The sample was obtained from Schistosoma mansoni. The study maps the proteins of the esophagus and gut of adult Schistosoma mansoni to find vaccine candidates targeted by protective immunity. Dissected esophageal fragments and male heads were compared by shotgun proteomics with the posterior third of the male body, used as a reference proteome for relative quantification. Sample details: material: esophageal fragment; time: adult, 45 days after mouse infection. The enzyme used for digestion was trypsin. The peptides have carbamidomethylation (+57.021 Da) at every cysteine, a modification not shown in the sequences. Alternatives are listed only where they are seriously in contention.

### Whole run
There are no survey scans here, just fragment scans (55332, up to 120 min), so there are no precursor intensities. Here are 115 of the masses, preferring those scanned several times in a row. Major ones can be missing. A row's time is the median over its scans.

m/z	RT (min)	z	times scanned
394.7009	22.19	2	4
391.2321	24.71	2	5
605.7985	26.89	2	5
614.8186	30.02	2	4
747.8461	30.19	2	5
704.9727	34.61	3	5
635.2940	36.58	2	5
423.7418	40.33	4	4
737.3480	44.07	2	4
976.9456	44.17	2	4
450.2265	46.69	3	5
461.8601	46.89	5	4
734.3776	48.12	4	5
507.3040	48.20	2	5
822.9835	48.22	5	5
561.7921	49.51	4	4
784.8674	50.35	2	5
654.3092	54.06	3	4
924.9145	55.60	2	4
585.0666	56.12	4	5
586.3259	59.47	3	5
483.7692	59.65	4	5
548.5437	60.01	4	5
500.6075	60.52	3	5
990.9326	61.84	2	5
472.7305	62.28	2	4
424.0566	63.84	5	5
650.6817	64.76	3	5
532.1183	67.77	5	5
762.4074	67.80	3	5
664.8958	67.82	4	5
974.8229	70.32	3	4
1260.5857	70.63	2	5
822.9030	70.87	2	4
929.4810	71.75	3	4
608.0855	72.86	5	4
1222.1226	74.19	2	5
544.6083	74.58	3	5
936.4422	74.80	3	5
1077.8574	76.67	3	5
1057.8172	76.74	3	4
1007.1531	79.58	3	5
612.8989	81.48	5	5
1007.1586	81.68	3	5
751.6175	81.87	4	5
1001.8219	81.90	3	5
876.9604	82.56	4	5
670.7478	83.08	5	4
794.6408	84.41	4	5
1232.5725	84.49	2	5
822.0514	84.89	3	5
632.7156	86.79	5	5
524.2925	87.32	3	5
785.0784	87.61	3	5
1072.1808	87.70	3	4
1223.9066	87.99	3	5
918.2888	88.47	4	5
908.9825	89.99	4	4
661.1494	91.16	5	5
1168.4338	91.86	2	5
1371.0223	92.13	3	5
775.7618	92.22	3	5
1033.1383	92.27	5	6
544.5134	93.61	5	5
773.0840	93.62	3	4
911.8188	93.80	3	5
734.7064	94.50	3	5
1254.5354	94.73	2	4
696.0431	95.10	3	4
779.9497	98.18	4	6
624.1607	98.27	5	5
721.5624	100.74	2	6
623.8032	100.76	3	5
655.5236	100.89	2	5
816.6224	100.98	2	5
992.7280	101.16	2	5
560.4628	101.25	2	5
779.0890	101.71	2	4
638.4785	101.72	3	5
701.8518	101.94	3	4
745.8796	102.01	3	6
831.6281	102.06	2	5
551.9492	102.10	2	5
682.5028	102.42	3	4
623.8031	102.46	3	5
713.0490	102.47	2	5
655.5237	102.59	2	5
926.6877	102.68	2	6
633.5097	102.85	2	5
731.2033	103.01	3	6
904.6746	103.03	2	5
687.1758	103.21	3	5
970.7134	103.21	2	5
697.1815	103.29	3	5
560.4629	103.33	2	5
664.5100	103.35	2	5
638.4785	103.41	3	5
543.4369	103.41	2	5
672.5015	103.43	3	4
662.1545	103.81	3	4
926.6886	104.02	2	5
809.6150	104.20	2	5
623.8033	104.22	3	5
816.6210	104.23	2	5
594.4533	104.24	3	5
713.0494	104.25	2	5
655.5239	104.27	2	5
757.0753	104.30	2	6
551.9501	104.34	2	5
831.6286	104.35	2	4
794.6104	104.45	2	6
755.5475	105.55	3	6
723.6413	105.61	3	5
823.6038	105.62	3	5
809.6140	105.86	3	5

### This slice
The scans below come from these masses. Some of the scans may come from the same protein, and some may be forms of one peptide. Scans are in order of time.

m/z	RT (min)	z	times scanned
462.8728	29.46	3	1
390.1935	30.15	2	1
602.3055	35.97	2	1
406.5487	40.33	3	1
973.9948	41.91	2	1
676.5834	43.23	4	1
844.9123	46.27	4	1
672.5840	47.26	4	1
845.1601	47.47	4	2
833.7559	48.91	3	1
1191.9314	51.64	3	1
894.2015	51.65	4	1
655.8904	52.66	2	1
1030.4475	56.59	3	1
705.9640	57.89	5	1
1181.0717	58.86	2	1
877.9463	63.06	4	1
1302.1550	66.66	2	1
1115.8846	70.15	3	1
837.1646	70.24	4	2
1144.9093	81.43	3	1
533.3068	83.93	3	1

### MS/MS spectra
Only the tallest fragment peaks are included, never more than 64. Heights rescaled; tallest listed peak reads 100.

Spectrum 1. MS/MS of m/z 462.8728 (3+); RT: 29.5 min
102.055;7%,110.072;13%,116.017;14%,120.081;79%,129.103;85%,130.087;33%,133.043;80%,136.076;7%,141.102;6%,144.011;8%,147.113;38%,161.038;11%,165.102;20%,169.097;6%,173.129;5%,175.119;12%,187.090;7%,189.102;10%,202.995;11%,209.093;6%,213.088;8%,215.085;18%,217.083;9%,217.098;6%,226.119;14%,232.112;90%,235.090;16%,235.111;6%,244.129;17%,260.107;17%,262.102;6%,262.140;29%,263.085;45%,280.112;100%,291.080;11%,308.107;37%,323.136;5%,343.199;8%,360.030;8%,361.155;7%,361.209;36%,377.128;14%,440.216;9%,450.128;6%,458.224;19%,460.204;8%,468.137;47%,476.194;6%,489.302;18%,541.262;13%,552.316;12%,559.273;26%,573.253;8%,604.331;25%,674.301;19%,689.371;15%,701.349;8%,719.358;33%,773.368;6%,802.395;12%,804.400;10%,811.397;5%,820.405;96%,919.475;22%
Interpretation: CFCVTDDKVDK
Confidence in the match: confident
Assigned peaks: 120.08 (immonium F); 129.10 (y1-H2O+); 130.09 (y1-NH3+); 133.04 (a1+); 147.11 (y1+); 217.08 (int TD); 232.11 (int CV-CO); 244.13 (y2-H2O+); 260.11 (int CV); 262.14 (y2+); 280.11 (a2+); 308.11 (b2+); 343.20 (y3-H2O+); 361.16 (int CVT); 361.21 (y3+); 450.13 (b3-H2O+); 458.22 (int DDKV); 460.20 (int TDDK); 468.14 (b3+); 489.30 (y4+); 604.33 (y5+); 701.35 (y6-H2O+); 719.36 (y6+); 802.40 (y7-H2O+); 820.41 (y7+); 919.48 (y8+)

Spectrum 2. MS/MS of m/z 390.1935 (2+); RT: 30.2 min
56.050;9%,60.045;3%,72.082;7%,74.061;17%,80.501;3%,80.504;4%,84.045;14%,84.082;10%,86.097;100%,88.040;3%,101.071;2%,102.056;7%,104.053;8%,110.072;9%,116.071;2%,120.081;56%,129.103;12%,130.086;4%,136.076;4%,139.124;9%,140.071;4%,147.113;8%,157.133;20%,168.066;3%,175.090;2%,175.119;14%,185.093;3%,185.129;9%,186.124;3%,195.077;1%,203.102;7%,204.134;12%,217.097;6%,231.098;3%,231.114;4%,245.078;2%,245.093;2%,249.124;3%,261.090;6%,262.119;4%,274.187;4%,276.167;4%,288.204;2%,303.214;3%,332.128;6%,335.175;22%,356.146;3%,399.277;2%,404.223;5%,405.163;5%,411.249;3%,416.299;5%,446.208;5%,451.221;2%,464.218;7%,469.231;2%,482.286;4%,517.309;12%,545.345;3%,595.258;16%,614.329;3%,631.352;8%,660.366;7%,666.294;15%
Interpretation: LAMEMGK
Confidence in the match: confident
Assigned peaks: 84.05 (immonium E-H2O); 84.08 (immonium K-NH3); 86.10 (immonium L/I); 102.06 (immonium E); 104.05 (immonium M); 129.10 (y1-H2O+); 130.09 (y1-NH3+); 147.11 (y1+); 157.13 (a2+); 185.13 (b2+); 186.12 (y2-H2O+); 204.13 (y2+); 261.09 (int ME); 332.13 (int AME); 335.18 (y3+); 446.21 (y4-H2O+); 464.22 (y4+); 595.26 (y5+); 666.29 (y6+)

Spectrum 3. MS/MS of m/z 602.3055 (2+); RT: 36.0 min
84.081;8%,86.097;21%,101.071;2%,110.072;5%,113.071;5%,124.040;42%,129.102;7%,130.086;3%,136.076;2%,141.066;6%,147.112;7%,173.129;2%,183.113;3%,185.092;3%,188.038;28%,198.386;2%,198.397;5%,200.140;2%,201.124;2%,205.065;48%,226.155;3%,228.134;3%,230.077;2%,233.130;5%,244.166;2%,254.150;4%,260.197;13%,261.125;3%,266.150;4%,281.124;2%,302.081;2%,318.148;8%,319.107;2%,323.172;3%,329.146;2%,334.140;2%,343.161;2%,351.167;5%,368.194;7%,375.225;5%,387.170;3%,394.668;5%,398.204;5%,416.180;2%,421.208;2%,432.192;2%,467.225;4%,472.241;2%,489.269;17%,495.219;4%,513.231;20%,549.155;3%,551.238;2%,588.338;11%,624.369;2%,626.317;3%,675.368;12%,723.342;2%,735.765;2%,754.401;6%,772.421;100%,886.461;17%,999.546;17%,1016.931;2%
Interpretation: GM(+15.99)LNPSVNDLK
Confidence in the match: confident
Assigned peaks: 84.08 (immonium K-NH3); 86.10 (immonium L/I); 129.10 (y1-H2O+); 130.09 (y1-NH3+); 141.07 (b2-CH4SO+); 147.11 (y1+); 185.09 (int PS); 200.14 (int LN-CO); 205.07 (b2+); 228.13 (int LN); 230.08 (int ND); 233.13 (int M(+15.99)L-CO); 254.15 (b3-CH4SO+); 260.20 (y2+); 261.13 (int M(+15.99)L); 318.15 (b3+); 329.15 (int VND); 343.16 (int NDL); 368.19 (b4-CH4SO+); 375.23 (y3+); 398.20 (int NPSV); 416.18 (int SVND); 432.19 (b4+); 472.24 (y4-NH3+); 489.27 (y4+); 513.23 (int PSVND); 588.34 (y5+); 626.32 (int PSVNDL); 675.37 (y6+); 754.40 (y7-H2O+); 772.42 (y7+); 886.46 (y8+); 999.55 (y9+)

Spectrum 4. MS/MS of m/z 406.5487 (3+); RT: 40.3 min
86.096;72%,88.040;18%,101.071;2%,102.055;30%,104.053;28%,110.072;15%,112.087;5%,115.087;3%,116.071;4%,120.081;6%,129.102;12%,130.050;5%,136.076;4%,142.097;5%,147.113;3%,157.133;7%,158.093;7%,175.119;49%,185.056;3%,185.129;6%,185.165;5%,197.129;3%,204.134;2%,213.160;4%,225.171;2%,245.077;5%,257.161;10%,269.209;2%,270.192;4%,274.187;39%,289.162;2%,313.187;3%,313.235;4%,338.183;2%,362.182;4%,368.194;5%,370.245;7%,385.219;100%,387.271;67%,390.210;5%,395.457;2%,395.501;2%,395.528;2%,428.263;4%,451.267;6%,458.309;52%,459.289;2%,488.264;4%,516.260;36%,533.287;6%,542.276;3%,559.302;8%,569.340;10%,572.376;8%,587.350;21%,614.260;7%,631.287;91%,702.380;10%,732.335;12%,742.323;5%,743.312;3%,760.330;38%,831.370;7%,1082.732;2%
Interpretation: RLDMDEALVR
Confidence in the match: confident
Assigned peaks: 86.10 (immonium L/I); 88.04 (immonium D); 102.06 (immonium E); 104.05 (immonium M); 112.09 (immonium R-NH3); 157.13 (int AL-CO); 158.09 (y1-NH3+); 175.12 (y1+); 185.13 (int AL); 185.17 (int LV-CO); 213.16 (int LV); 245.08 (int DE); 257.16 (y2-NH3+); 270.19 (b2+); 274.19 (y2+); 368.19 (b3-NH3+); 370.25 (y3-NH3+); 385.22 (b3+); 387.27 (y3+); 458.31 (y4+); 488.26 (a4+); 516.26 (b4+); 569.34 (y5-H2O+); 587.35 (y5+); 614.26 (b5-NH3+); 631.29 (b5+); 702.38 (y6+); 732.34 (a6+); 742.32 (b6-H2O+); 760.33 (b6+); 831.37 (b7+)

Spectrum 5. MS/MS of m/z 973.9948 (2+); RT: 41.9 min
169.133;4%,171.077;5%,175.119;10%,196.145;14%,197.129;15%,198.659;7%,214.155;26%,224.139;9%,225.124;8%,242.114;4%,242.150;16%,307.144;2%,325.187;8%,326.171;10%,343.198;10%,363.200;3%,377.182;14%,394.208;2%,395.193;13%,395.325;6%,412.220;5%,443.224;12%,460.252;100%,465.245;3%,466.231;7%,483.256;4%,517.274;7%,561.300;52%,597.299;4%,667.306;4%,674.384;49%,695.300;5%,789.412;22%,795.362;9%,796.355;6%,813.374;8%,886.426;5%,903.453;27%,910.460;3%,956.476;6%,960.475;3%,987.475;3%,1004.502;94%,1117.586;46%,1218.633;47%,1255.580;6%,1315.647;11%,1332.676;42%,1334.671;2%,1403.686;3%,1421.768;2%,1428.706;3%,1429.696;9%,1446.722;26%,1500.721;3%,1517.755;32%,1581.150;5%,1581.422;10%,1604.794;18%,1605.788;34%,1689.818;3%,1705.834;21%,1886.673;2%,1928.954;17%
Interpretation: QLTSANNTITNDITPSTR
Confidence in the match: confident
Assigned peaks: 175.12 (y1+); 214.16 (a2+); 224.14 (b2-H2O+); 225.12 (b2-NH3+); 242.15 (b2+); 325.19 (b3-H2O+); 326.17 (b3-NH3+); 343.20 (b3+); 363.20 (y3+); 412.22 (b4-H2O+); 443.22 (y4-NH3+); 460.25 (y4+); 483.26 (b5-H2O+); 561.30 (y5+); 597.30 (b6-H2O+); 674.38 (y6+); 789.41 (y7+); 813.37 (b8-NH3+); 886.43 (y8-NH3+); 903.45 (y8+); 987.48 (y9-NH3+); 1004.50 (y9+); 1117.59 (y10+); 1218.63 (y11+); 1315.65 (y12-NH3+); 1332.68 (y12+); 1428.71 (y13-H2O+); 1429.70 (y13-NH3+); 1446.72 (y13+); 1500.72 (y14-NH3+); 1517.76 (y14+); 1604.79 (y15+); 1605.79 (y15+ 13C); 1705.83 (y16+)

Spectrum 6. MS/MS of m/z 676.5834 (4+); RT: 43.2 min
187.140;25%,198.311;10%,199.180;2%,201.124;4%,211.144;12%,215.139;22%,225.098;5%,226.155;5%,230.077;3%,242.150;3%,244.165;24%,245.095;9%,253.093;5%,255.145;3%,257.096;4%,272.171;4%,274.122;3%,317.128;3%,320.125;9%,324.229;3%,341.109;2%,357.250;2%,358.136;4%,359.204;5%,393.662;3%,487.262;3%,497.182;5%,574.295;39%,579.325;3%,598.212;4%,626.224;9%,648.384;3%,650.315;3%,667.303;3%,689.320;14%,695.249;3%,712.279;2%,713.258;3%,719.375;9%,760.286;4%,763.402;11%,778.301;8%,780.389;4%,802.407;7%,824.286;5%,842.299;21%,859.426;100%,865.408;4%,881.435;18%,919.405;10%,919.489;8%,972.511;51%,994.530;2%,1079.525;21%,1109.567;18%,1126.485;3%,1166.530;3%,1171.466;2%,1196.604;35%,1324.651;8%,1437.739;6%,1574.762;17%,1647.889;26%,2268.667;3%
Interpretation: ITPM(+15.99)HDESEPILQSHLGLDSQSPR
Confidence in the match: confident
Assigned peaks: 211.14 (int PI); 215.14 (b2+); 225.10 (int SH); 242.15 (int LQ); 245.10 (int PM(+15.99)); 253.09 (int HD); 255.15 (y2-NH3+); 272.17 (y2+); 324.23 (int PIL); 359.20 (y3+); 487.26 (y4+); 497.18 (int PM(+15.99)HD); 574.30 (y5+); 626.22 (int PM(+15.99)HDE); 689.32 (y6+); 713.26 (int PM(+15.99)HDES); 719.38 (y13++); 802.41 (y7+); 859.43 (y8+); 972.51 (y9+); 1109.57 (y10+); 1196.60 (y11+); 1324.65 (y12+); 1437.74 (y13+); 1647.89 (y15+)

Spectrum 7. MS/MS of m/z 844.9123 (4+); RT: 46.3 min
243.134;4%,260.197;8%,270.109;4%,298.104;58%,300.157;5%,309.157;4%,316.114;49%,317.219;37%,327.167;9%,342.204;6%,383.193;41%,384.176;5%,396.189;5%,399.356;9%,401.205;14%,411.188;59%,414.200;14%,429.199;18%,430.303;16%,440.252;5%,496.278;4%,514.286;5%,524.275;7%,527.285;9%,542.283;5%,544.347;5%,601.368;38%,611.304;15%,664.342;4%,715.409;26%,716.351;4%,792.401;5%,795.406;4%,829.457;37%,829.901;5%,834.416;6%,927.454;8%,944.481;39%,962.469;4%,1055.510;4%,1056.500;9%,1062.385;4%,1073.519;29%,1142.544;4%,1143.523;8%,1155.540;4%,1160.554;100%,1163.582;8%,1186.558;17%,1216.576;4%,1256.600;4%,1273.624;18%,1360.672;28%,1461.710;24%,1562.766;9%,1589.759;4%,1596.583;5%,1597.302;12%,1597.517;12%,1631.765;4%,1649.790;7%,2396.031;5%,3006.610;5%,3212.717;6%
Interpretation: EADLLSPTQIHQEQHSTTSLSEDNNGNIGLK
Confidence in the match: confident
Assigned peaks: 260.20 (y2+); 298.10 (b3-H2O+); 300.16 (int ADL); 309.16 (int PTQ-H2O); 316.11 (b3+); 317.22 (y3+); 327.17 (int PTQ); 342.20 (int DLL); 401.21 (a4+); 411.19 (b4-H2O+); 414.20 (int SPTQ); 429.20 (b4+); 430.30 (y4+); 440.25 (int PTQI); 514.29 (a5+); 524.28 (b5-H2O+); 542.28 (b5+); 544.35 (y5+); 601.37 (y6+); 611.30 (b6-H2O+); 715.41 (y7+); 829.46 (y8+); 927.45 (y9-NH3+); 944.48 (y9+); 1055.51 (y10-H2O+); 1056.50 (y10-NH3+); 1073.52 (y10+); 1142.54 (y11-H2O+); 1143.52 (y11-NH3+); 1160.55 (y11+); 1360.67 (y13+); 1461.71 (y14+); 1562.77 (y15+); 1649.79 (y16+)

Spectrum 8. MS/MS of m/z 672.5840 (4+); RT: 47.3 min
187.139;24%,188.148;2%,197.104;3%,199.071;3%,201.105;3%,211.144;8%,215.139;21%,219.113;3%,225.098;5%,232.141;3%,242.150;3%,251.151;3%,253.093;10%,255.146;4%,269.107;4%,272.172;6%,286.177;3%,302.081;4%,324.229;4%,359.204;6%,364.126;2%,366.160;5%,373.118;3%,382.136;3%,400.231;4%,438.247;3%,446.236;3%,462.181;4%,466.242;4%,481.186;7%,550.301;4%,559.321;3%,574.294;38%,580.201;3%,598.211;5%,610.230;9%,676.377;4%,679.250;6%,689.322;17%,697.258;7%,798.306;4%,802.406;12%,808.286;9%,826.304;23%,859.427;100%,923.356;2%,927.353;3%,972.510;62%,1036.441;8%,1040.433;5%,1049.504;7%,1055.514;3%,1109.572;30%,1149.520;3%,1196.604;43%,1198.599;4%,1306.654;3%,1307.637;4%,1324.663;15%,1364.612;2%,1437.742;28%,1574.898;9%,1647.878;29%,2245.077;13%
Against scan 6, this peptide measures about 16.00 Da lighter. The peaks in common include scan 6's y7+, y8+, y9+, y10+, y11+, y12+, y13+ and y15+.
Interpretation: ITPMHDESEPILQSHLGLDSQSPR
Confidence in the match: confident
Assigned peaks: 197.10 (int SH-CO); 211.14 (int PI); 215.14 (b2+); 225.10 (int SH); 242.15 (int LQ); 251.15 (int HL); 253.09 (int HD); 255.15 (y2-NH3+); 269.11 (int MH); 272.17 (y2+); 324.23 (int PIL); 359.20 (y3+); 364.13 (int HDE-H2O); 366.16 (int PMH); 382.14 (int HDE); 466.24 (int LQSH); 481.19 (int PMHD); 574.29 (y5+); 610.23 (int PMHDE); 676.38 (int PILQSH); 689.32 (y6+); 697.26 (int PMHDES); 802.41 (y7+); 859.43 (y8+); 972.51 (y9+); 1040.43 (b9+); 1109.57 (y10+); 1196.60 (y11+); 1306.65 (y12-H2O+); 1307.64 (y12-NH3+); 1324.66 (y12+); 1437.74 (y13+); 1647.88 (y15+); 2245.08 (y20+)

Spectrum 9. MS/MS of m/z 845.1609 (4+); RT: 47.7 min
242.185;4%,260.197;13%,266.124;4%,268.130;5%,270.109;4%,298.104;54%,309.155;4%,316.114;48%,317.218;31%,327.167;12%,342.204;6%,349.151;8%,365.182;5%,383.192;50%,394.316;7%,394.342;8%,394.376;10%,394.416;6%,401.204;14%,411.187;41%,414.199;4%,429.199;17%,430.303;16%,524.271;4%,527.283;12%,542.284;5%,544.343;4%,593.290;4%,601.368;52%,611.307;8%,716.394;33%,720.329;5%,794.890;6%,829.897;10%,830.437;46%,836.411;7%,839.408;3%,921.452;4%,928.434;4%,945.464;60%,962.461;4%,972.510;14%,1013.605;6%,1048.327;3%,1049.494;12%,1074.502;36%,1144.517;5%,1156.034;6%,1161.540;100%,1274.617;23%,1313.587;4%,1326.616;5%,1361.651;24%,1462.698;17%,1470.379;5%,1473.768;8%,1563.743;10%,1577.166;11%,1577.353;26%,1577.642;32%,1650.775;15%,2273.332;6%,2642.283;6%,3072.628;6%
Compared with scan 7, the neutral mass is about 0.99 Da heavier. The peaks in common include that scan's b3+, b4+, b5+, y2+, y3+, y4+, y5+ and y6+. Moved by the same mass: that scan's y7+ to 716.39, y8+ to 830.44, y9+ to 945.46, y10+ to 1074.50, y11+ to 1161.54.
Interpretation: EADLLSPTQIHQEQHSTTSLSEDNN(+0.98)GNIGLK
Confidence in the match: confident
Assigned peaks: 242.19 (y2-H2O+); 260.20 (y2+); 266.12 (int HQ); 298.10 (b3-H2O+); 309.16 (int PTQ-H2O); 316.11 (b3+); 317.22 (y3+); 327.17 (int PTQ); 342.20 (int DLL); 401.20 (a4+); 411.19 (b4-H2O+); 414.20 (int SPTQ); 429.20 (b4+); 430.30 (y4+); 524.27 (b5-H2O+); 542.28 (b5+); 544.34 (y5+); 601.37 (y6+); 611.31 (b6-H2O+); 716.39 (y7+); 830.44 (y8+); 928.43 (y9-NH3+); 945.46 (y9+); 1074.50 (y10+); 1144.52 (y11-NH3+); 1161.54 (y11+); 1274.62 (y12+); 1326.62 (y24++); 1361.65 (y13+); 1563.74 (y15+); 1650.78 (y16+)

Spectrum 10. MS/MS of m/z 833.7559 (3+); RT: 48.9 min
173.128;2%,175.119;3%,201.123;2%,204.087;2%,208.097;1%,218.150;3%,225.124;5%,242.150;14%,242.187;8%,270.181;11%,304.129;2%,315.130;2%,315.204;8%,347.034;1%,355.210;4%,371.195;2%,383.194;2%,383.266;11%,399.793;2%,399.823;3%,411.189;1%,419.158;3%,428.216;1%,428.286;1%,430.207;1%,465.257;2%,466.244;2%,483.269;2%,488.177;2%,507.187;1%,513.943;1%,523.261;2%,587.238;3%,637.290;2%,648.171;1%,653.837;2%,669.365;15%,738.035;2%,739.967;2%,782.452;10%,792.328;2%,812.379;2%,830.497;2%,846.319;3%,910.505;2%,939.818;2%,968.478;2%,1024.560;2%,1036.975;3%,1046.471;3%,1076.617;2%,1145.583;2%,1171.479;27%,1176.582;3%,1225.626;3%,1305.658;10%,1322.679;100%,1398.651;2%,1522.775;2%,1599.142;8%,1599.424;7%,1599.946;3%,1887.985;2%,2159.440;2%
Interpretation: LQEGISDSFSIPSNNQISVQHAK
Confidence in the match: confident
Assigned peaks: 201.12 (y2-NH3+); 218.15 (y2+); 225.12 (b2-NH3+); 242.15 (b2+); 315.13 (int QEG); 355.21 (y3+); 371.20 (b3+); 411.19 (b4-NH3+); 428.22 (b4+); 465.26 (y4-H2O+); 466.24 (y4-NH3+); 483.27 (y4+); 669.37 (y6+); 782.45 (y7+); 812.38 (b8-H2O+); 910.51 (y8+); 1024.56 (y9+); 1046.47 (b10-H2O+); 1225.63 (y11+); 1305.66 (y12-NH3+); 1322.68 (y12+); 1522.78 (y14+)

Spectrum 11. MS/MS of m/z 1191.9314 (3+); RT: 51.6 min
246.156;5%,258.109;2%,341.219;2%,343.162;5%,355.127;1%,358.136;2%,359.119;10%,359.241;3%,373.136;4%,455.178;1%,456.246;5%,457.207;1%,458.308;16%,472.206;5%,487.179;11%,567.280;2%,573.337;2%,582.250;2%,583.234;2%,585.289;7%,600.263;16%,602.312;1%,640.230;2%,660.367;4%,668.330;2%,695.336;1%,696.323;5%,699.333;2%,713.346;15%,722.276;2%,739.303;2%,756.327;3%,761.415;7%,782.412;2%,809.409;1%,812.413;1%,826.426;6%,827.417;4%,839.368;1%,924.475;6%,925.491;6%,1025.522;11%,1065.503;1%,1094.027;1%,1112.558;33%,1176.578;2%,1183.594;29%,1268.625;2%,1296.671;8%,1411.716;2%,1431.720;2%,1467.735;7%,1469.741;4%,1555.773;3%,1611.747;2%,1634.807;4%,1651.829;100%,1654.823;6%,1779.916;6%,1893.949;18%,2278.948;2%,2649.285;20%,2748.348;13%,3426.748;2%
Interpretation: IINDEQIVNGQNNEVNKPSGNLASTYTSDVIAR
Confidence in the match: confident
Assigned peaks: 246.16 (y2+); 258.11 (int EQ); 341.22 (b3+); 343.16 (int IND); 355.13 (int DEQ-H2O); 358.14 (int NNE); 359.12 (int NDE); 359.24 (y3+); 373.14 (int DEQ); 456.25 (b4+); 457.21 (int NNEV); 458.31 (y4+); 472.21 (int INDE); 487.18 (int NDEQ); 567.28 (b5-H2O+); 573.34 (y5+); 585.29 (b5+); 660.37 (y6+); 695.34 (b6-H2O+); 696.32 (b6-NH3+); 713.35 (b6+); 761.42 (y7+); 809.41 (b7-NH3+); 826.43 (b7+); 924.48 (y8+); 925.49 (b8+); 1025.52 (y9+); 1112.56 (y10+); 1183.59 (y11+); 1296.67 (y12+); 1467.74 (y14+); 1634.81 (y16-NH3+); 1651.83 (y16+); 1779.92 (y17+); 1893.95 (y18+); 2649.29 (y25+); 2748.35 (y26+)

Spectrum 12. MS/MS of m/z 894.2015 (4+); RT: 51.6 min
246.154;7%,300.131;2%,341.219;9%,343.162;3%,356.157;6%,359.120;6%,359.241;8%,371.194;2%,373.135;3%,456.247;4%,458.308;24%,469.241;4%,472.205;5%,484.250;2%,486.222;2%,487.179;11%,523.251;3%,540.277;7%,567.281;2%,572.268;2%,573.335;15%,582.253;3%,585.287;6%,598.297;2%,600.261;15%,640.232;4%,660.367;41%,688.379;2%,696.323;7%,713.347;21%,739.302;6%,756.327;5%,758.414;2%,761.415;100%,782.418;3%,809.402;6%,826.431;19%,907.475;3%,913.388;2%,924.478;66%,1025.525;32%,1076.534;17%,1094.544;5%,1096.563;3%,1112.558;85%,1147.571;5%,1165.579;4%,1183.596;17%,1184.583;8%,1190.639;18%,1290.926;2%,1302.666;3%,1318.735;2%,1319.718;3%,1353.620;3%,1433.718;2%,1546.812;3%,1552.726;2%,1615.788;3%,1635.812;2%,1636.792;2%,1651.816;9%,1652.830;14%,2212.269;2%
The same neutral mass as scan 11, at another charge and at about the same time. Shared peaks include that scan's y5+, y6+, y7+, y8+, y9+, y10+, y11+ and y16+.
Interpretation: IINDEQIVNGQNNEVNKPSGNLASTYTSDVIAR
Confidence in the match: confident
Assigned peaks: 246.15 (y2+); 300.13 (int NGQ); 341.22 (b3+); 343.16 (int IND); 356.16 (int PSGN); 359.12 (int NDE); 359.24 (y3+); 371.19 (int EQI); 373.14 (int DEQ); 456.25 (b4+); 458.31 (y4+); 469.24 (int PSGNL); 472.21 (int INDE); 486.22 (int DEQI); 487.18 (int NDEQ); 540.28 (int PSGNLA); 567.28 (b5-H2O+); 573.34 (y5+); 585.29 (b5+); 660.37 (y6+); 696.32 (b6-NH3+); 713.35 (b6+); 761.42 (y7+); 809.40 (b7-NH3+); 826.43 (b7+); 924.48 (y8+); 1025.53 (y9+); 1094.54 (y10-H2O+); 1096.56 (b10+); 1112.56 (y10+); 1165.58 (y11-H2O+); 1183.60 (y11+); 1651.82 (y16+); 1652.83 (y16+ 13C)

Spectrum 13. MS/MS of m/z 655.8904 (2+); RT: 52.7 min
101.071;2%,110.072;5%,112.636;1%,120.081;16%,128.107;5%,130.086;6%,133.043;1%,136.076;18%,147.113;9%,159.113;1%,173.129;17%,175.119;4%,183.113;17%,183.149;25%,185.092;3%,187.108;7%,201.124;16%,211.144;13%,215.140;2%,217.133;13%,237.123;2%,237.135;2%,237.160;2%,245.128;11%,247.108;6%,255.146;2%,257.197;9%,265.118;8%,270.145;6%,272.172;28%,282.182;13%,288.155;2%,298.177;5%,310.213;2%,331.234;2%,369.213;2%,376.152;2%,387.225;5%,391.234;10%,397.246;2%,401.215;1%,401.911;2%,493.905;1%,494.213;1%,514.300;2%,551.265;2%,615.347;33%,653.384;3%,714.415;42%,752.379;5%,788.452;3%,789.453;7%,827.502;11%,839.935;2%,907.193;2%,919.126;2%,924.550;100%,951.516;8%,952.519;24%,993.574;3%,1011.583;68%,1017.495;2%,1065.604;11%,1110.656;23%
Interpretation: VTVSPIVTLEPR
Confidence in the match: confident
Assigned peaks: 159.11 (int VS-CO); 173.13 (a2+); 175.12 (y1+); 183.11 (b2-H2O+); 183.15 (int PI-CO); 185.09 (int SP); 187.11 (int VS); 201.12 (b2+); 211.14 (int PI); 215.14 (int TL); 255.15 (y2-NH3+); 270.15 (int TVS-H2O); 272.17 (y2+); 282.18 (b3-H2O+); 288.16 (int TVS); 298.18 (int SPI); 310.21 (int PIV); 369.21 (b4-H2O+); 387.23 (b4+); 397.25 (int VSPI); 401.22 (y3+); 514.30 (y4+); 615.35 (y5+); 653.38 (int PIVTLE); 714.42 (y6+); 827.50 (y7+); 924.55 (y8+); 993.57 (y9-H2O+); 1011.58 (y9+); 1110.66 (y10+)

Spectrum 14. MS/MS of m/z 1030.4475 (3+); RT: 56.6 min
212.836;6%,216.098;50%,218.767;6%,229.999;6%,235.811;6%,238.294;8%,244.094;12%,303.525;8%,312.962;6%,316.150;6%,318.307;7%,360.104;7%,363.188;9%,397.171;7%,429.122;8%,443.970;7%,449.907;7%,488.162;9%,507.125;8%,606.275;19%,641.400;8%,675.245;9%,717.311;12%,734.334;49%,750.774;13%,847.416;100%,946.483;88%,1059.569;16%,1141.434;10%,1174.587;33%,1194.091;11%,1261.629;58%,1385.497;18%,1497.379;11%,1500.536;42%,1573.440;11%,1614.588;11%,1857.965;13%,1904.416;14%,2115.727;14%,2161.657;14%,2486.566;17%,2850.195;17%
Interpretation: SQPTSEHCWDQEDDLSDIVLQNETDK
Confidence in the match: fairly confident
Assigned peaks: 216.10 (b2+); 244.09 (int DQ); 316.15 (int DLS); 360.10 (int EDD); 363.19 (y3+); 397.17 (b4-NH3+); 488.16 (int DQED); 606.28 (y5+); 717.31 (y6-NH3+); 734.33 (y6+); 847.42 (y7+); 946.48 (y8+); 1059.57 (y9+); 1174.59 (y10+); 1261.63 (y11+)

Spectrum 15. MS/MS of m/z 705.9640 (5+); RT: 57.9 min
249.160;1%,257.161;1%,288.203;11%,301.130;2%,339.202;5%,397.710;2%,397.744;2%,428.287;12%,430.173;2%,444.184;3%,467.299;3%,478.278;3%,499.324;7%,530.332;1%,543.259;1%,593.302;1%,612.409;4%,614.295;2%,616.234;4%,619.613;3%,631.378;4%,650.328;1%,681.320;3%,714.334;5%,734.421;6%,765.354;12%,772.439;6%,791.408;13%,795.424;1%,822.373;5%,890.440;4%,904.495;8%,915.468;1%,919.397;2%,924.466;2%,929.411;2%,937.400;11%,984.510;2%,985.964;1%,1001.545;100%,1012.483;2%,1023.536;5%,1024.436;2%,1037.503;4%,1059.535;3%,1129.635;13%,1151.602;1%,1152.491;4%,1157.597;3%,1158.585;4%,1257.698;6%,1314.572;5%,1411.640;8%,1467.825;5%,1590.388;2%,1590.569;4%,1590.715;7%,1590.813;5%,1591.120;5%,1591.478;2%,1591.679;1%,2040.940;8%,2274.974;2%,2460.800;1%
Interpretation: QPIRDGDGDSQYIYHEIAPIQKPLCTLEIR
Confidence in the match: fairly confident
Assigned peaks: 257.16 (int QK); 288.20 (y2+); 301.13 (int YH); 339.20 (b3+); 430.17 (int YHE); 444.18 (int RDGD); 467.30 (int PIQK); 478.28 (b4-NH3+); 530.33 (y4+); 543.26 (int IYHE); 593.30 (b5-NH3+); 631.38 (y5+); 650.33 (b6-NH3+); 714.33 (b13-H2O++); 734.42 (y12++); 765.35 (b7-NH3+); 791.41 (y6+); 822.37 (b8-NH3+); 904.50 (y7+); 915.47 (y23+++); 929.41 (b16-NH3++); 937.40 (b9-NH3+); 984.51 (y8-NH3+); 1001.55 (y8+); 1024.44 (b10-NH3+); 1129.64 (y9+); 1152.49 (b11-NH3+); 1257.70 (y10+); 1314.57 (b12-H2O+); 1467.83 (y12+); 1590.72 (b14-H2O+); 2040.94 (b18-H2O+)

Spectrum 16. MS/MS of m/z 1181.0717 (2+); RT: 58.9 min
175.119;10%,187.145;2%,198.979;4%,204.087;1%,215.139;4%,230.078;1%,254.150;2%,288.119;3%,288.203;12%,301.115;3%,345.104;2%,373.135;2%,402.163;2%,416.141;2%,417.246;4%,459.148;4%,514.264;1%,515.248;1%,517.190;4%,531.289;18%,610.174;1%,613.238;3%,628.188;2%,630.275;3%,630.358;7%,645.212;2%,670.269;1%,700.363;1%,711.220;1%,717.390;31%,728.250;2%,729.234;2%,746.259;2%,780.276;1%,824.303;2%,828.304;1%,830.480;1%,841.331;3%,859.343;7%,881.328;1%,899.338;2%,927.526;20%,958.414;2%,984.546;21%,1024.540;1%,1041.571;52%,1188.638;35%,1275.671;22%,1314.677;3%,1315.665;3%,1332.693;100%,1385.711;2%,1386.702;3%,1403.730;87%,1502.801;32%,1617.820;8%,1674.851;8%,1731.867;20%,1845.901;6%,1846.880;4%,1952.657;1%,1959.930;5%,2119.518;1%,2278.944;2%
Interpretation: ITGENDGGDVAGSFGGPISVNELR
Confidence in the match: confident
Assigned peaks: 175.12 (y1+); 187.15 (a2+); 215.14 (b2+); 230.08 (int ND); 254.15 (b3-H2O+); 288.12 (int TGE); 288.20 (y2+); 301.12 (int GEN); 345.10 (int DGGD); 402.16 (int TGEN); 416.14 (int GEND); 417.25 (y3+); 514.26 (y4-NH3+); 515.25 (b5+); 531.29 (y4+); 630.28 (b6+); 630.36 (y5+); 670.27 (b7-NH3+); 700.36 (y6-NH3+); 717.39 (y6+); 830.48 (y7+); 841.33 (b9-H2O+); 859.34 (b9+); 927.53 (y8+); 958.41 (b10+); 984.55 (y9+); 1024.54 (y10-NH3+); 1041.57 (y10+); 1188.64 (y11+); 1275.67 (y12+); 1314.68 (y13-H2O+); 1315.67 (y13-NH3+); 1332.69 (y13+); 1385.71 (y14-H2O+); 1386.70 (y14-NH3+); 1403.73 (y14+); 1502.80 (y15+); 1617.82 (y16+); 1674.85 (y17+); 1731.87 (y18+); 1846.88 (y19+)

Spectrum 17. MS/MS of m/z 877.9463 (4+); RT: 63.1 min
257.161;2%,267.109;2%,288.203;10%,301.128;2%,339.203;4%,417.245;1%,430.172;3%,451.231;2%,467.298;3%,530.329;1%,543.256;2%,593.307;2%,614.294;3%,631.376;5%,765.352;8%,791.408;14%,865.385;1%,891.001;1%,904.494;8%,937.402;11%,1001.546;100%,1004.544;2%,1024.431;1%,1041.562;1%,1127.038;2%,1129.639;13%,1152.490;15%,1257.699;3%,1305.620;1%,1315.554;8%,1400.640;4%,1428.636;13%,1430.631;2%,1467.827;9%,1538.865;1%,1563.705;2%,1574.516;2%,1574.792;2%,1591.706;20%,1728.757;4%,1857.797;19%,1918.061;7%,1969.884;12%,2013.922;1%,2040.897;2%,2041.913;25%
Relative to scan 15, this peptide measures about 17.03 Da lighter. Shared peaks include that scan's y4+, y5+, y6+, y7+, y8+, y9+, y10+ and y12+.
Interpretation: (-17.03)-QPIRDGDGDSQYIYHEIAPIQKPLCTLEIR
Confidence in the match: confident
Assigned peaks: 257.16 (int QK); 267.11 (int HE); 288.20 (y2+); 301.13 (int YH); 339.20 (int PIQ); 417.25 (y3+); 430.17 (int YHE); 451.23 (int HEIA); 467.30 (int PIQK); 530.33 (y4+); 543.26 (int IYHE); 593.31 (b5+); 631.38 (y5+); 765.35 (b7+); 791.41 (y6+); 891.00 (y15++); 904.49 (y7+); 937.40 (b9+); 1001.55 (y8+); 1024.43 (b10+); 1129.64 (y9+); 1152.49 (b11+); 1257.70 (y10+); 1315.55 (b12+); 1400.64 (a13+); 1428.64 (b13+); 1467.83 (y12+); 1538.87 (y13+); 1563.71 (a14+); 1591.71 (b14+); 1728.76 (b15+); 1857.80 (b16+); 1918.06 (y16+); 2013.92 (a18+); 2041.91 (b18+)

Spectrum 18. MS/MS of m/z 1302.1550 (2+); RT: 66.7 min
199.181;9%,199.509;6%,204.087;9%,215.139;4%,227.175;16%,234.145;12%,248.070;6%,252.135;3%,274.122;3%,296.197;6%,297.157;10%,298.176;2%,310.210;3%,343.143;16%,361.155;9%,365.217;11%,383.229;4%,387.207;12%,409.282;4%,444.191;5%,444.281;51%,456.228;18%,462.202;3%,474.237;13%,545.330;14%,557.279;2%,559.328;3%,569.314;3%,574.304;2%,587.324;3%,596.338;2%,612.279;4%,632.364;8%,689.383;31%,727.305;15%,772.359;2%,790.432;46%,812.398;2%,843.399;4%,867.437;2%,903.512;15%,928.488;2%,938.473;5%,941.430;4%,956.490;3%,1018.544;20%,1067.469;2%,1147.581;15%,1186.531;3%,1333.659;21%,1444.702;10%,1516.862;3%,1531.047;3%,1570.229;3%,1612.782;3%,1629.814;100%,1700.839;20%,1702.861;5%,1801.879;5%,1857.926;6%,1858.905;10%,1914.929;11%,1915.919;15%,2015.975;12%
Interpretation: LLCSITGGTAPAQWEDITGSTPLSK
Confidence in the match: confident
Assigned peaks: 199.18 (a2+); 215.14 (int IT); 227.18 (b2+); 234.15 (y2+); 248.07 (int CS); 274.12 (int LC); 297.16 (int PAQ); 298.18 (int PLS); 343.14 (int LCS-H2O); 361.16 (int LCS); 387.21 (b3+); 444.28 (y4+); 456.23 (b4-H2O+); 462.20 (int CSIT); 474.24 (b4+); 545.33 (y5+); 559.33 (a5+); 569.31 (b5-H2O+); 587.32 (b5+); 612.28 (int PAQWE); 632.36 (y6+); 689.38 (y7+); 727.31 (int PAQWED); 790.43 (y8+); 903.51 (y9+); 956.49 (b10-H2O+); 1018.54 (y10+); 1147.58 (y11+); 1333.66 (y12+); 1444.70 (y13-NH3+); 1612.78 (y15-NH3+); 1629.81 (y15+); 1700.84 (y16+); 1801.88 (y17+); 1858.91 (y18+); 1914.93 (b18+); 1915.92 (y19+)

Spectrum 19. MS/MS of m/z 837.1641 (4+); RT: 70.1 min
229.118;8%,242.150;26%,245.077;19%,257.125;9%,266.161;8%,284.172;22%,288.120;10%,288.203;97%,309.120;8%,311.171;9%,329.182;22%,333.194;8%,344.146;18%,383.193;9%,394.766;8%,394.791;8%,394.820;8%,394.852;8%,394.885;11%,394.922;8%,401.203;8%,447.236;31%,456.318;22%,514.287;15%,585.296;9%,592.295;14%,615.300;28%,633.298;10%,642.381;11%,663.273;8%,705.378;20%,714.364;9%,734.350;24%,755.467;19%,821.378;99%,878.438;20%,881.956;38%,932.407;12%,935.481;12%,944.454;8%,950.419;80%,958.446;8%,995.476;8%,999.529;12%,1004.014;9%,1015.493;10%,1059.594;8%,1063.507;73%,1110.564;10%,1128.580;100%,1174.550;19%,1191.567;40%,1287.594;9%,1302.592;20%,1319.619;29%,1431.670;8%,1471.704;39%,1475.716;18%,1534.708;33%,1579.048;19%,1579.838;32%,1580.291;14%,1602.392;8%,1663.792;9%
Interpretation: IADTLKLEDEVEDVLQSQQQLESTADYHK
Confidence in the match: confident
Assigned peaks: 229.12 (int EV); 242.15 (int LQ); 245.08 (int ED); 257.13 (int QQ); 266.16 (y2-H2O+); 284.17 (y2+); 288.12 (int ADT); 311.17 (int LQS-H2O); 329.18 (int LQS); 344.15 (int DEV); 383.19 (b4-H2O+); 401.20 (b4+); 447.24 (y3+); 456.32 (int TLKL); 514.29 (b5+); 633.30 (y5+); 642.38 (b6+); 734.35 (y6+); 755.47 (b7+); 821.38 (y7+); 932.41 (y8-H2O+); 950.42 (y8+); 995.48 (y17++); 999.53 (b9+); 1063.51 (y9+); 1110.56 (b10-H2O+); 1128.58 (b10+); 1174.55 (y10-NH3+); 1191.57 (y10+); 1287.59 (y22-NH3++); 1302.59 (y11-NH3+); 1319.62 (y11+); 1471.70 (b13+); 1534.71 (y13+)

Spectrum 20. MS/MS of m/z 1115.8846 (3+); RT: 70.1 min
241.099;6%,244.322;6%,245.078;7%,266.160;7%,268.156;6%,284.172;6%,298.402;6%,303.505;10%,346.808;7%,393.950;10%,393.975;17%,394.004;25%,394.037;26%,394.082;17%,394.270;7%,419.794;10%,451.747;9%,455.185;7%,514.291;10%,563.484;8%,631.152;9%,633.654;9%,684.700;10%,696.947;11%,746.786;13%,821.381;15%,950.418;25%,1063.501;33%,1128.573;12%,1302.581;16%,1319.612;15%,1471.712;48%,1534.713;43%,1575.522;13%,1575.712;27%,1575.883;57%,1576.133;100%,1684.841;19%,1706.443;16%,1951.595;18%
Same neutral mass as scan 19, in a different charge state and at about the same time. The peaks in common include scan 19's b10+, b13+, y2+, y7+, y8+, y9+, y11+ and y13+.
Interpretation: IADTLKLEDEVEDVLQSQQQLESTADYHK
Confidence in the match: fairly confident
Assigned peaks: 266.16 (y2-H2O+); 284.17 (y2+); 514.29 (b5+); 821.38 (y7+); 950.42 (y8+); 1063.50 (y9+); 1128.57 (b10+); 1302.58 (y11-NH3+); 1319.61 (y11+); 1471.71 (b13+); 1534.71 (y13+)

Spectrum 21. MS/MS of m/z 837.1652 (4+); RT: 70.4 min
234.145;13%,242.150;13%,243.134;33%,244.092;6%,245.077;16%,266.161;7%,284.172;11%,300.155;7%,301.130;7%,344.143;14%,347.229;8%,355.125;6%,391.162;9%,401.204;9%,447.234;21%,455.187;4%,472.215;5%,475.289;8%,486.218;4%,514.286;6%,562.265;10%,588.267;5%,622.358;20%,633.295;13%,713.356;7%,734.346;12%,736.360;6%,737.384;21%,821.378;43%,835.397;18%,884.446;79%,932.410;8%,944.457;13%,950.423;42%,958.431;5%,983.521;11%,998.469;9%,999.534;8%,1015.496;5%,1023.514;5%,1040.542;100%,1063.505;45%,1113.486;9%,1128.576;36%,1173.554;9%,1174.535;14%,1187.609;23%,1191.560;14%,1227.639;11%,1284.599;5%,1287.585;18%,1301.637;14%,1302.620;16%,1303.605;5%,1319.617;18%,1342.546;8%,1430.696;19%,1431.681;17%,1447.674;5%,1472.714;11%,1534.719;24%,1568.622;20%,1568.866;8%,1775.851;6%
Same neutral mass as scan 20, at another charge and at about the same time. Shared peaks include that scan's b5+, b10+, y2+, y7+, y8+, y9+, y11+ and y13+.
Interpretation: IADTLKLEDEVEDVLQSQQQLESTADYHK
Confidence in the match: confident
Assigned peaks: 242.15 (int LQ); 243.13 (int LE); 245.08 (int ED); 266.16 (y2-H2O+); 284.17 (y2+); 300.16 (b3+); 301.13 (int YH); 344.14 (int DEV); 401.20 (b4+); 447.23 (y3+); 472.22 (int QSQQ); 514.29 (b5+); 562.27 (y4+); 633.30 (y5+); 734.35 (y6+); 736.36 (b13++); 821.38 (y7+); 932.41 (y8-H2O+); 950.42 (y8+); 999.53 (b9+); 1063.51 (y9+); 1128.58 (b10+); 1173.55 (y10-H2O+); 1174.54 (y10-NH3+); 1191.56 (y10+); 1227.64 (b11+); 1287.59 (y22-NH3++); 1319.62 (y11+); 1447.67 (y12+); 1534.72 (y13+); 1775.85 (y15+)

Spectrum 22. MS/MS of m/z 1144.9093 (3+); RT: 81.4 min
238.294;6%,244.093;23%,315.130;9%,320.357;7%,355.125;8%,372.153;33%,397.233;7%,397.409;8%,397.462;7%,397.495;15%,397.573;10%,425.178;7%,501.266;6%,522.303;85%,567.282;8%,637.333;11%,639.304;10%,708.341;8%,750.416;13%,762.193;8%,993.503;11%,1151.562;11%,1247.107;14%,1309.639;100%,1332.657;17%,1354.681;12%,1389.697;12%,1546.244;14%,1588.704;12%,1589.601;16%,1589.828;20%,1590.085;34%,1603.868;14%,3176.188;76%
Interpretation: TIQDQALAVLLAWREENGDSATGNELDYALR
Confidence in the match: tentative
Assigned peaks: 244.09 (int QD); 315.13 (int DQA); 372.15 (int QDQ); 522.30 (y4+); 567.28 (y10-H2O++); 637.33 (y5+); 750.42 (y6+); 993.50 (y8+); 1151.56 (y10+); 1247.11 (y22++); 1309.64 (y12+); 1389.70 (b26-H2O++)

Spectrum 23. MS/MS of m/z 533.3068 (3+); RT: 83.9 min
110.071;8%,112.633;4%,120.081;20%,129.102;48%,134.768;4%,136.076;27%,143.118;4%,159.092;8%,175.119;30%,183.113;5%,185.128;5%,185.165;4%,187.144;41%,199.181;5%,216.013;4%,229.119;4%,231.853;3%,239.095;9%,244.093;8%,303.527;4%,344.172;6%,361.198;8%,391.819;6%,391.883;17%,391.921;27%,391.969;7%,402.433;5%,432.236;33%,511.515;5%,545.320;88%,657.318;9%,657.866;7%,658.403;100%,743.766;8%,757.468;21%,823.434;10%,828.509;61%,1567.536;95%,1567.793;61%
Interpretation: TIQDQALAVLLAWR
Confidence in the match: confident
Assigned peaks: 159.09 (immonium W); 175.12 (y1+); 185.13 (int AL); 187.14 (a2+); 244.09 (int QD); 344.17 (y2-NH3+); 361.20 (y2+); 432.24 (y3+); 545.32 (y4+); 657.32 (b6+); 658.40 (y5+); 757.47 (y6+); 823.43 (b8-H2O+); 828.51 (y7+)

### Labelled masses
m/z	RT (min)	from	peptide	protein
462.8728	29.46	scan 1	CFCVTDDKVDK	Putative ankyrin 2,3/unc44 (A0A3Q0KP19)
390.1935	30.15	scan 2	LAMEMGK	Putative ankyrin 2,3/unc44 (A0A3Q0KP19)
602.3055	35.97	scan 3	GM(+15.99)LNPSVNDLK	Putative ankyrin 2,3/unc44 (A0A3Q0KP19)
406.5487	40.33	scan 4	RLDMDEALVR	Putative ankyrin 2,3/unc44 (A0A3Q0KP19)
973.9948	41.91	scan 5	QLTSANNTITNDITPSTR	Putative ankyrin 2,3/unc44 (A0A3Q0KP19)
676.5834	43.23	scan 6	ITPM(+15.99)HDESEPILQSHLGLDSQSPR	Putative ankyrin 2,3/unc44 (A0A3Q0KP19)
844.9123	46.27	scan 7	EADLLSPTQIHQEQHSTTSLSEDNNGNIGLK	Putative ankyrin 2,3/unc44 (A0A3Q0KP19)
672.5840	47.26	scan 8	ITPMHDESEPILQSHLGLDSQSPR	Putative ankyrin 2,3/unc44 (A0A3Q0KP19)
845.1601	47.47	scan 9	EADLLSPTQIHQEQHSTTSLSEDNN(+0.98)GNIGLK	Putative ankyrin 2,3/unc44 (A0A3Q0KP19)
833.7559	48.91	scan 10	LQEGISDSFSIPSNNQISVQHAK	Putative dreadlocks/dock (G4VBX5)
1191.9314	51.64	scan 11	IINDEQIVNGQNNEVNKPSGNLASTYTSDVIAR	Putative ankyrin 2,3/unc44 (A0A3Q0KP19)
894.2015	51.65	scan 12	IINDEQIVNGQNNEVNKPSGNLASTYTSDVIAR	Putative ankyrin 2,3/unc44 (A0A3Q0KP19)
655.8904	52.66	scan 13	VTVSPIVTLEPR	Putative ankyrin 2,3/unc44 (A0A3Q0KP19)
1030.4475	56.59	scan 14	SQPTSEHCWDQEDDLSDIVLQNETDK	Putative ankyrin 2,3/unc44 (A0A3Q0KP19)
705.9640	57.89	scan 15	QPIRDGDGDSQYIYHEIAPIQKPLCTLEIR	Putative ankyrin 2,3/unc44 (A0A3Q0KP19)
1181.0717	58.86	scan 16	ITGENDGGDVAGSFGGPISVNELR	Putative ankyrin 2,3/unc44 (A0A3Q0KP19)
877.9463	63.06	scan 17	(-17.03)-QPIRDGDGDSQYIYHEIAPIQKPLCTLEIR	Putative ankyrin 2,3/unc44 (A0A3Q0KP19)
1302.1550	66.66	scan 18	LLCSITGGTAPAQWEDITGSTPLSK	Putative ankyrin 2,3/unc44 (A0A3Q0KP19)
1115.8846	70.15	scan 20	IADTLKLEDEVEDVLQSQQQLESTADYHK	Putative ankyrin 2,3/unc44 (A0A3Q0KP19)
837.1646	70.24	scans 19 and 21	IADTLKLEDEVEDVLQSQQQLESTADYHK	Putative ankyrin 2,3/unc44 (A0A3Q0KP19)
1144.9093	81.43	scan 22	TIQDQALAVLLAWREENGDSATGNELDYALR (uncertain)	Putative ankyrin 2,3/unc44 (A0A3Q0KP19), if the peptide is right
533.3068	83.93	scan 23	TIQDQALAVLLAWR	Putative ankyrin 2,3/unc44 (A0A3Q0KP19)

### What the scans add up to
- Scans 1, 2, 3, 4, 5, 6, 7, 8, 9, 11, 12, 13, 14, 15, 16, 17, 18, 19, 20, 21 and 23: 15 peptides of Putative ankyrin 2,3/unc44 (A0A3Q0KP19). These scans cover residues 1261-1272, 1293-1303, 1312-1336, 1388-1408, 1488-1517, 1570-1602, 1658-1702, 1813-1836 and 1941-2044 of its 2201 residues. Scan 22 may belong here too.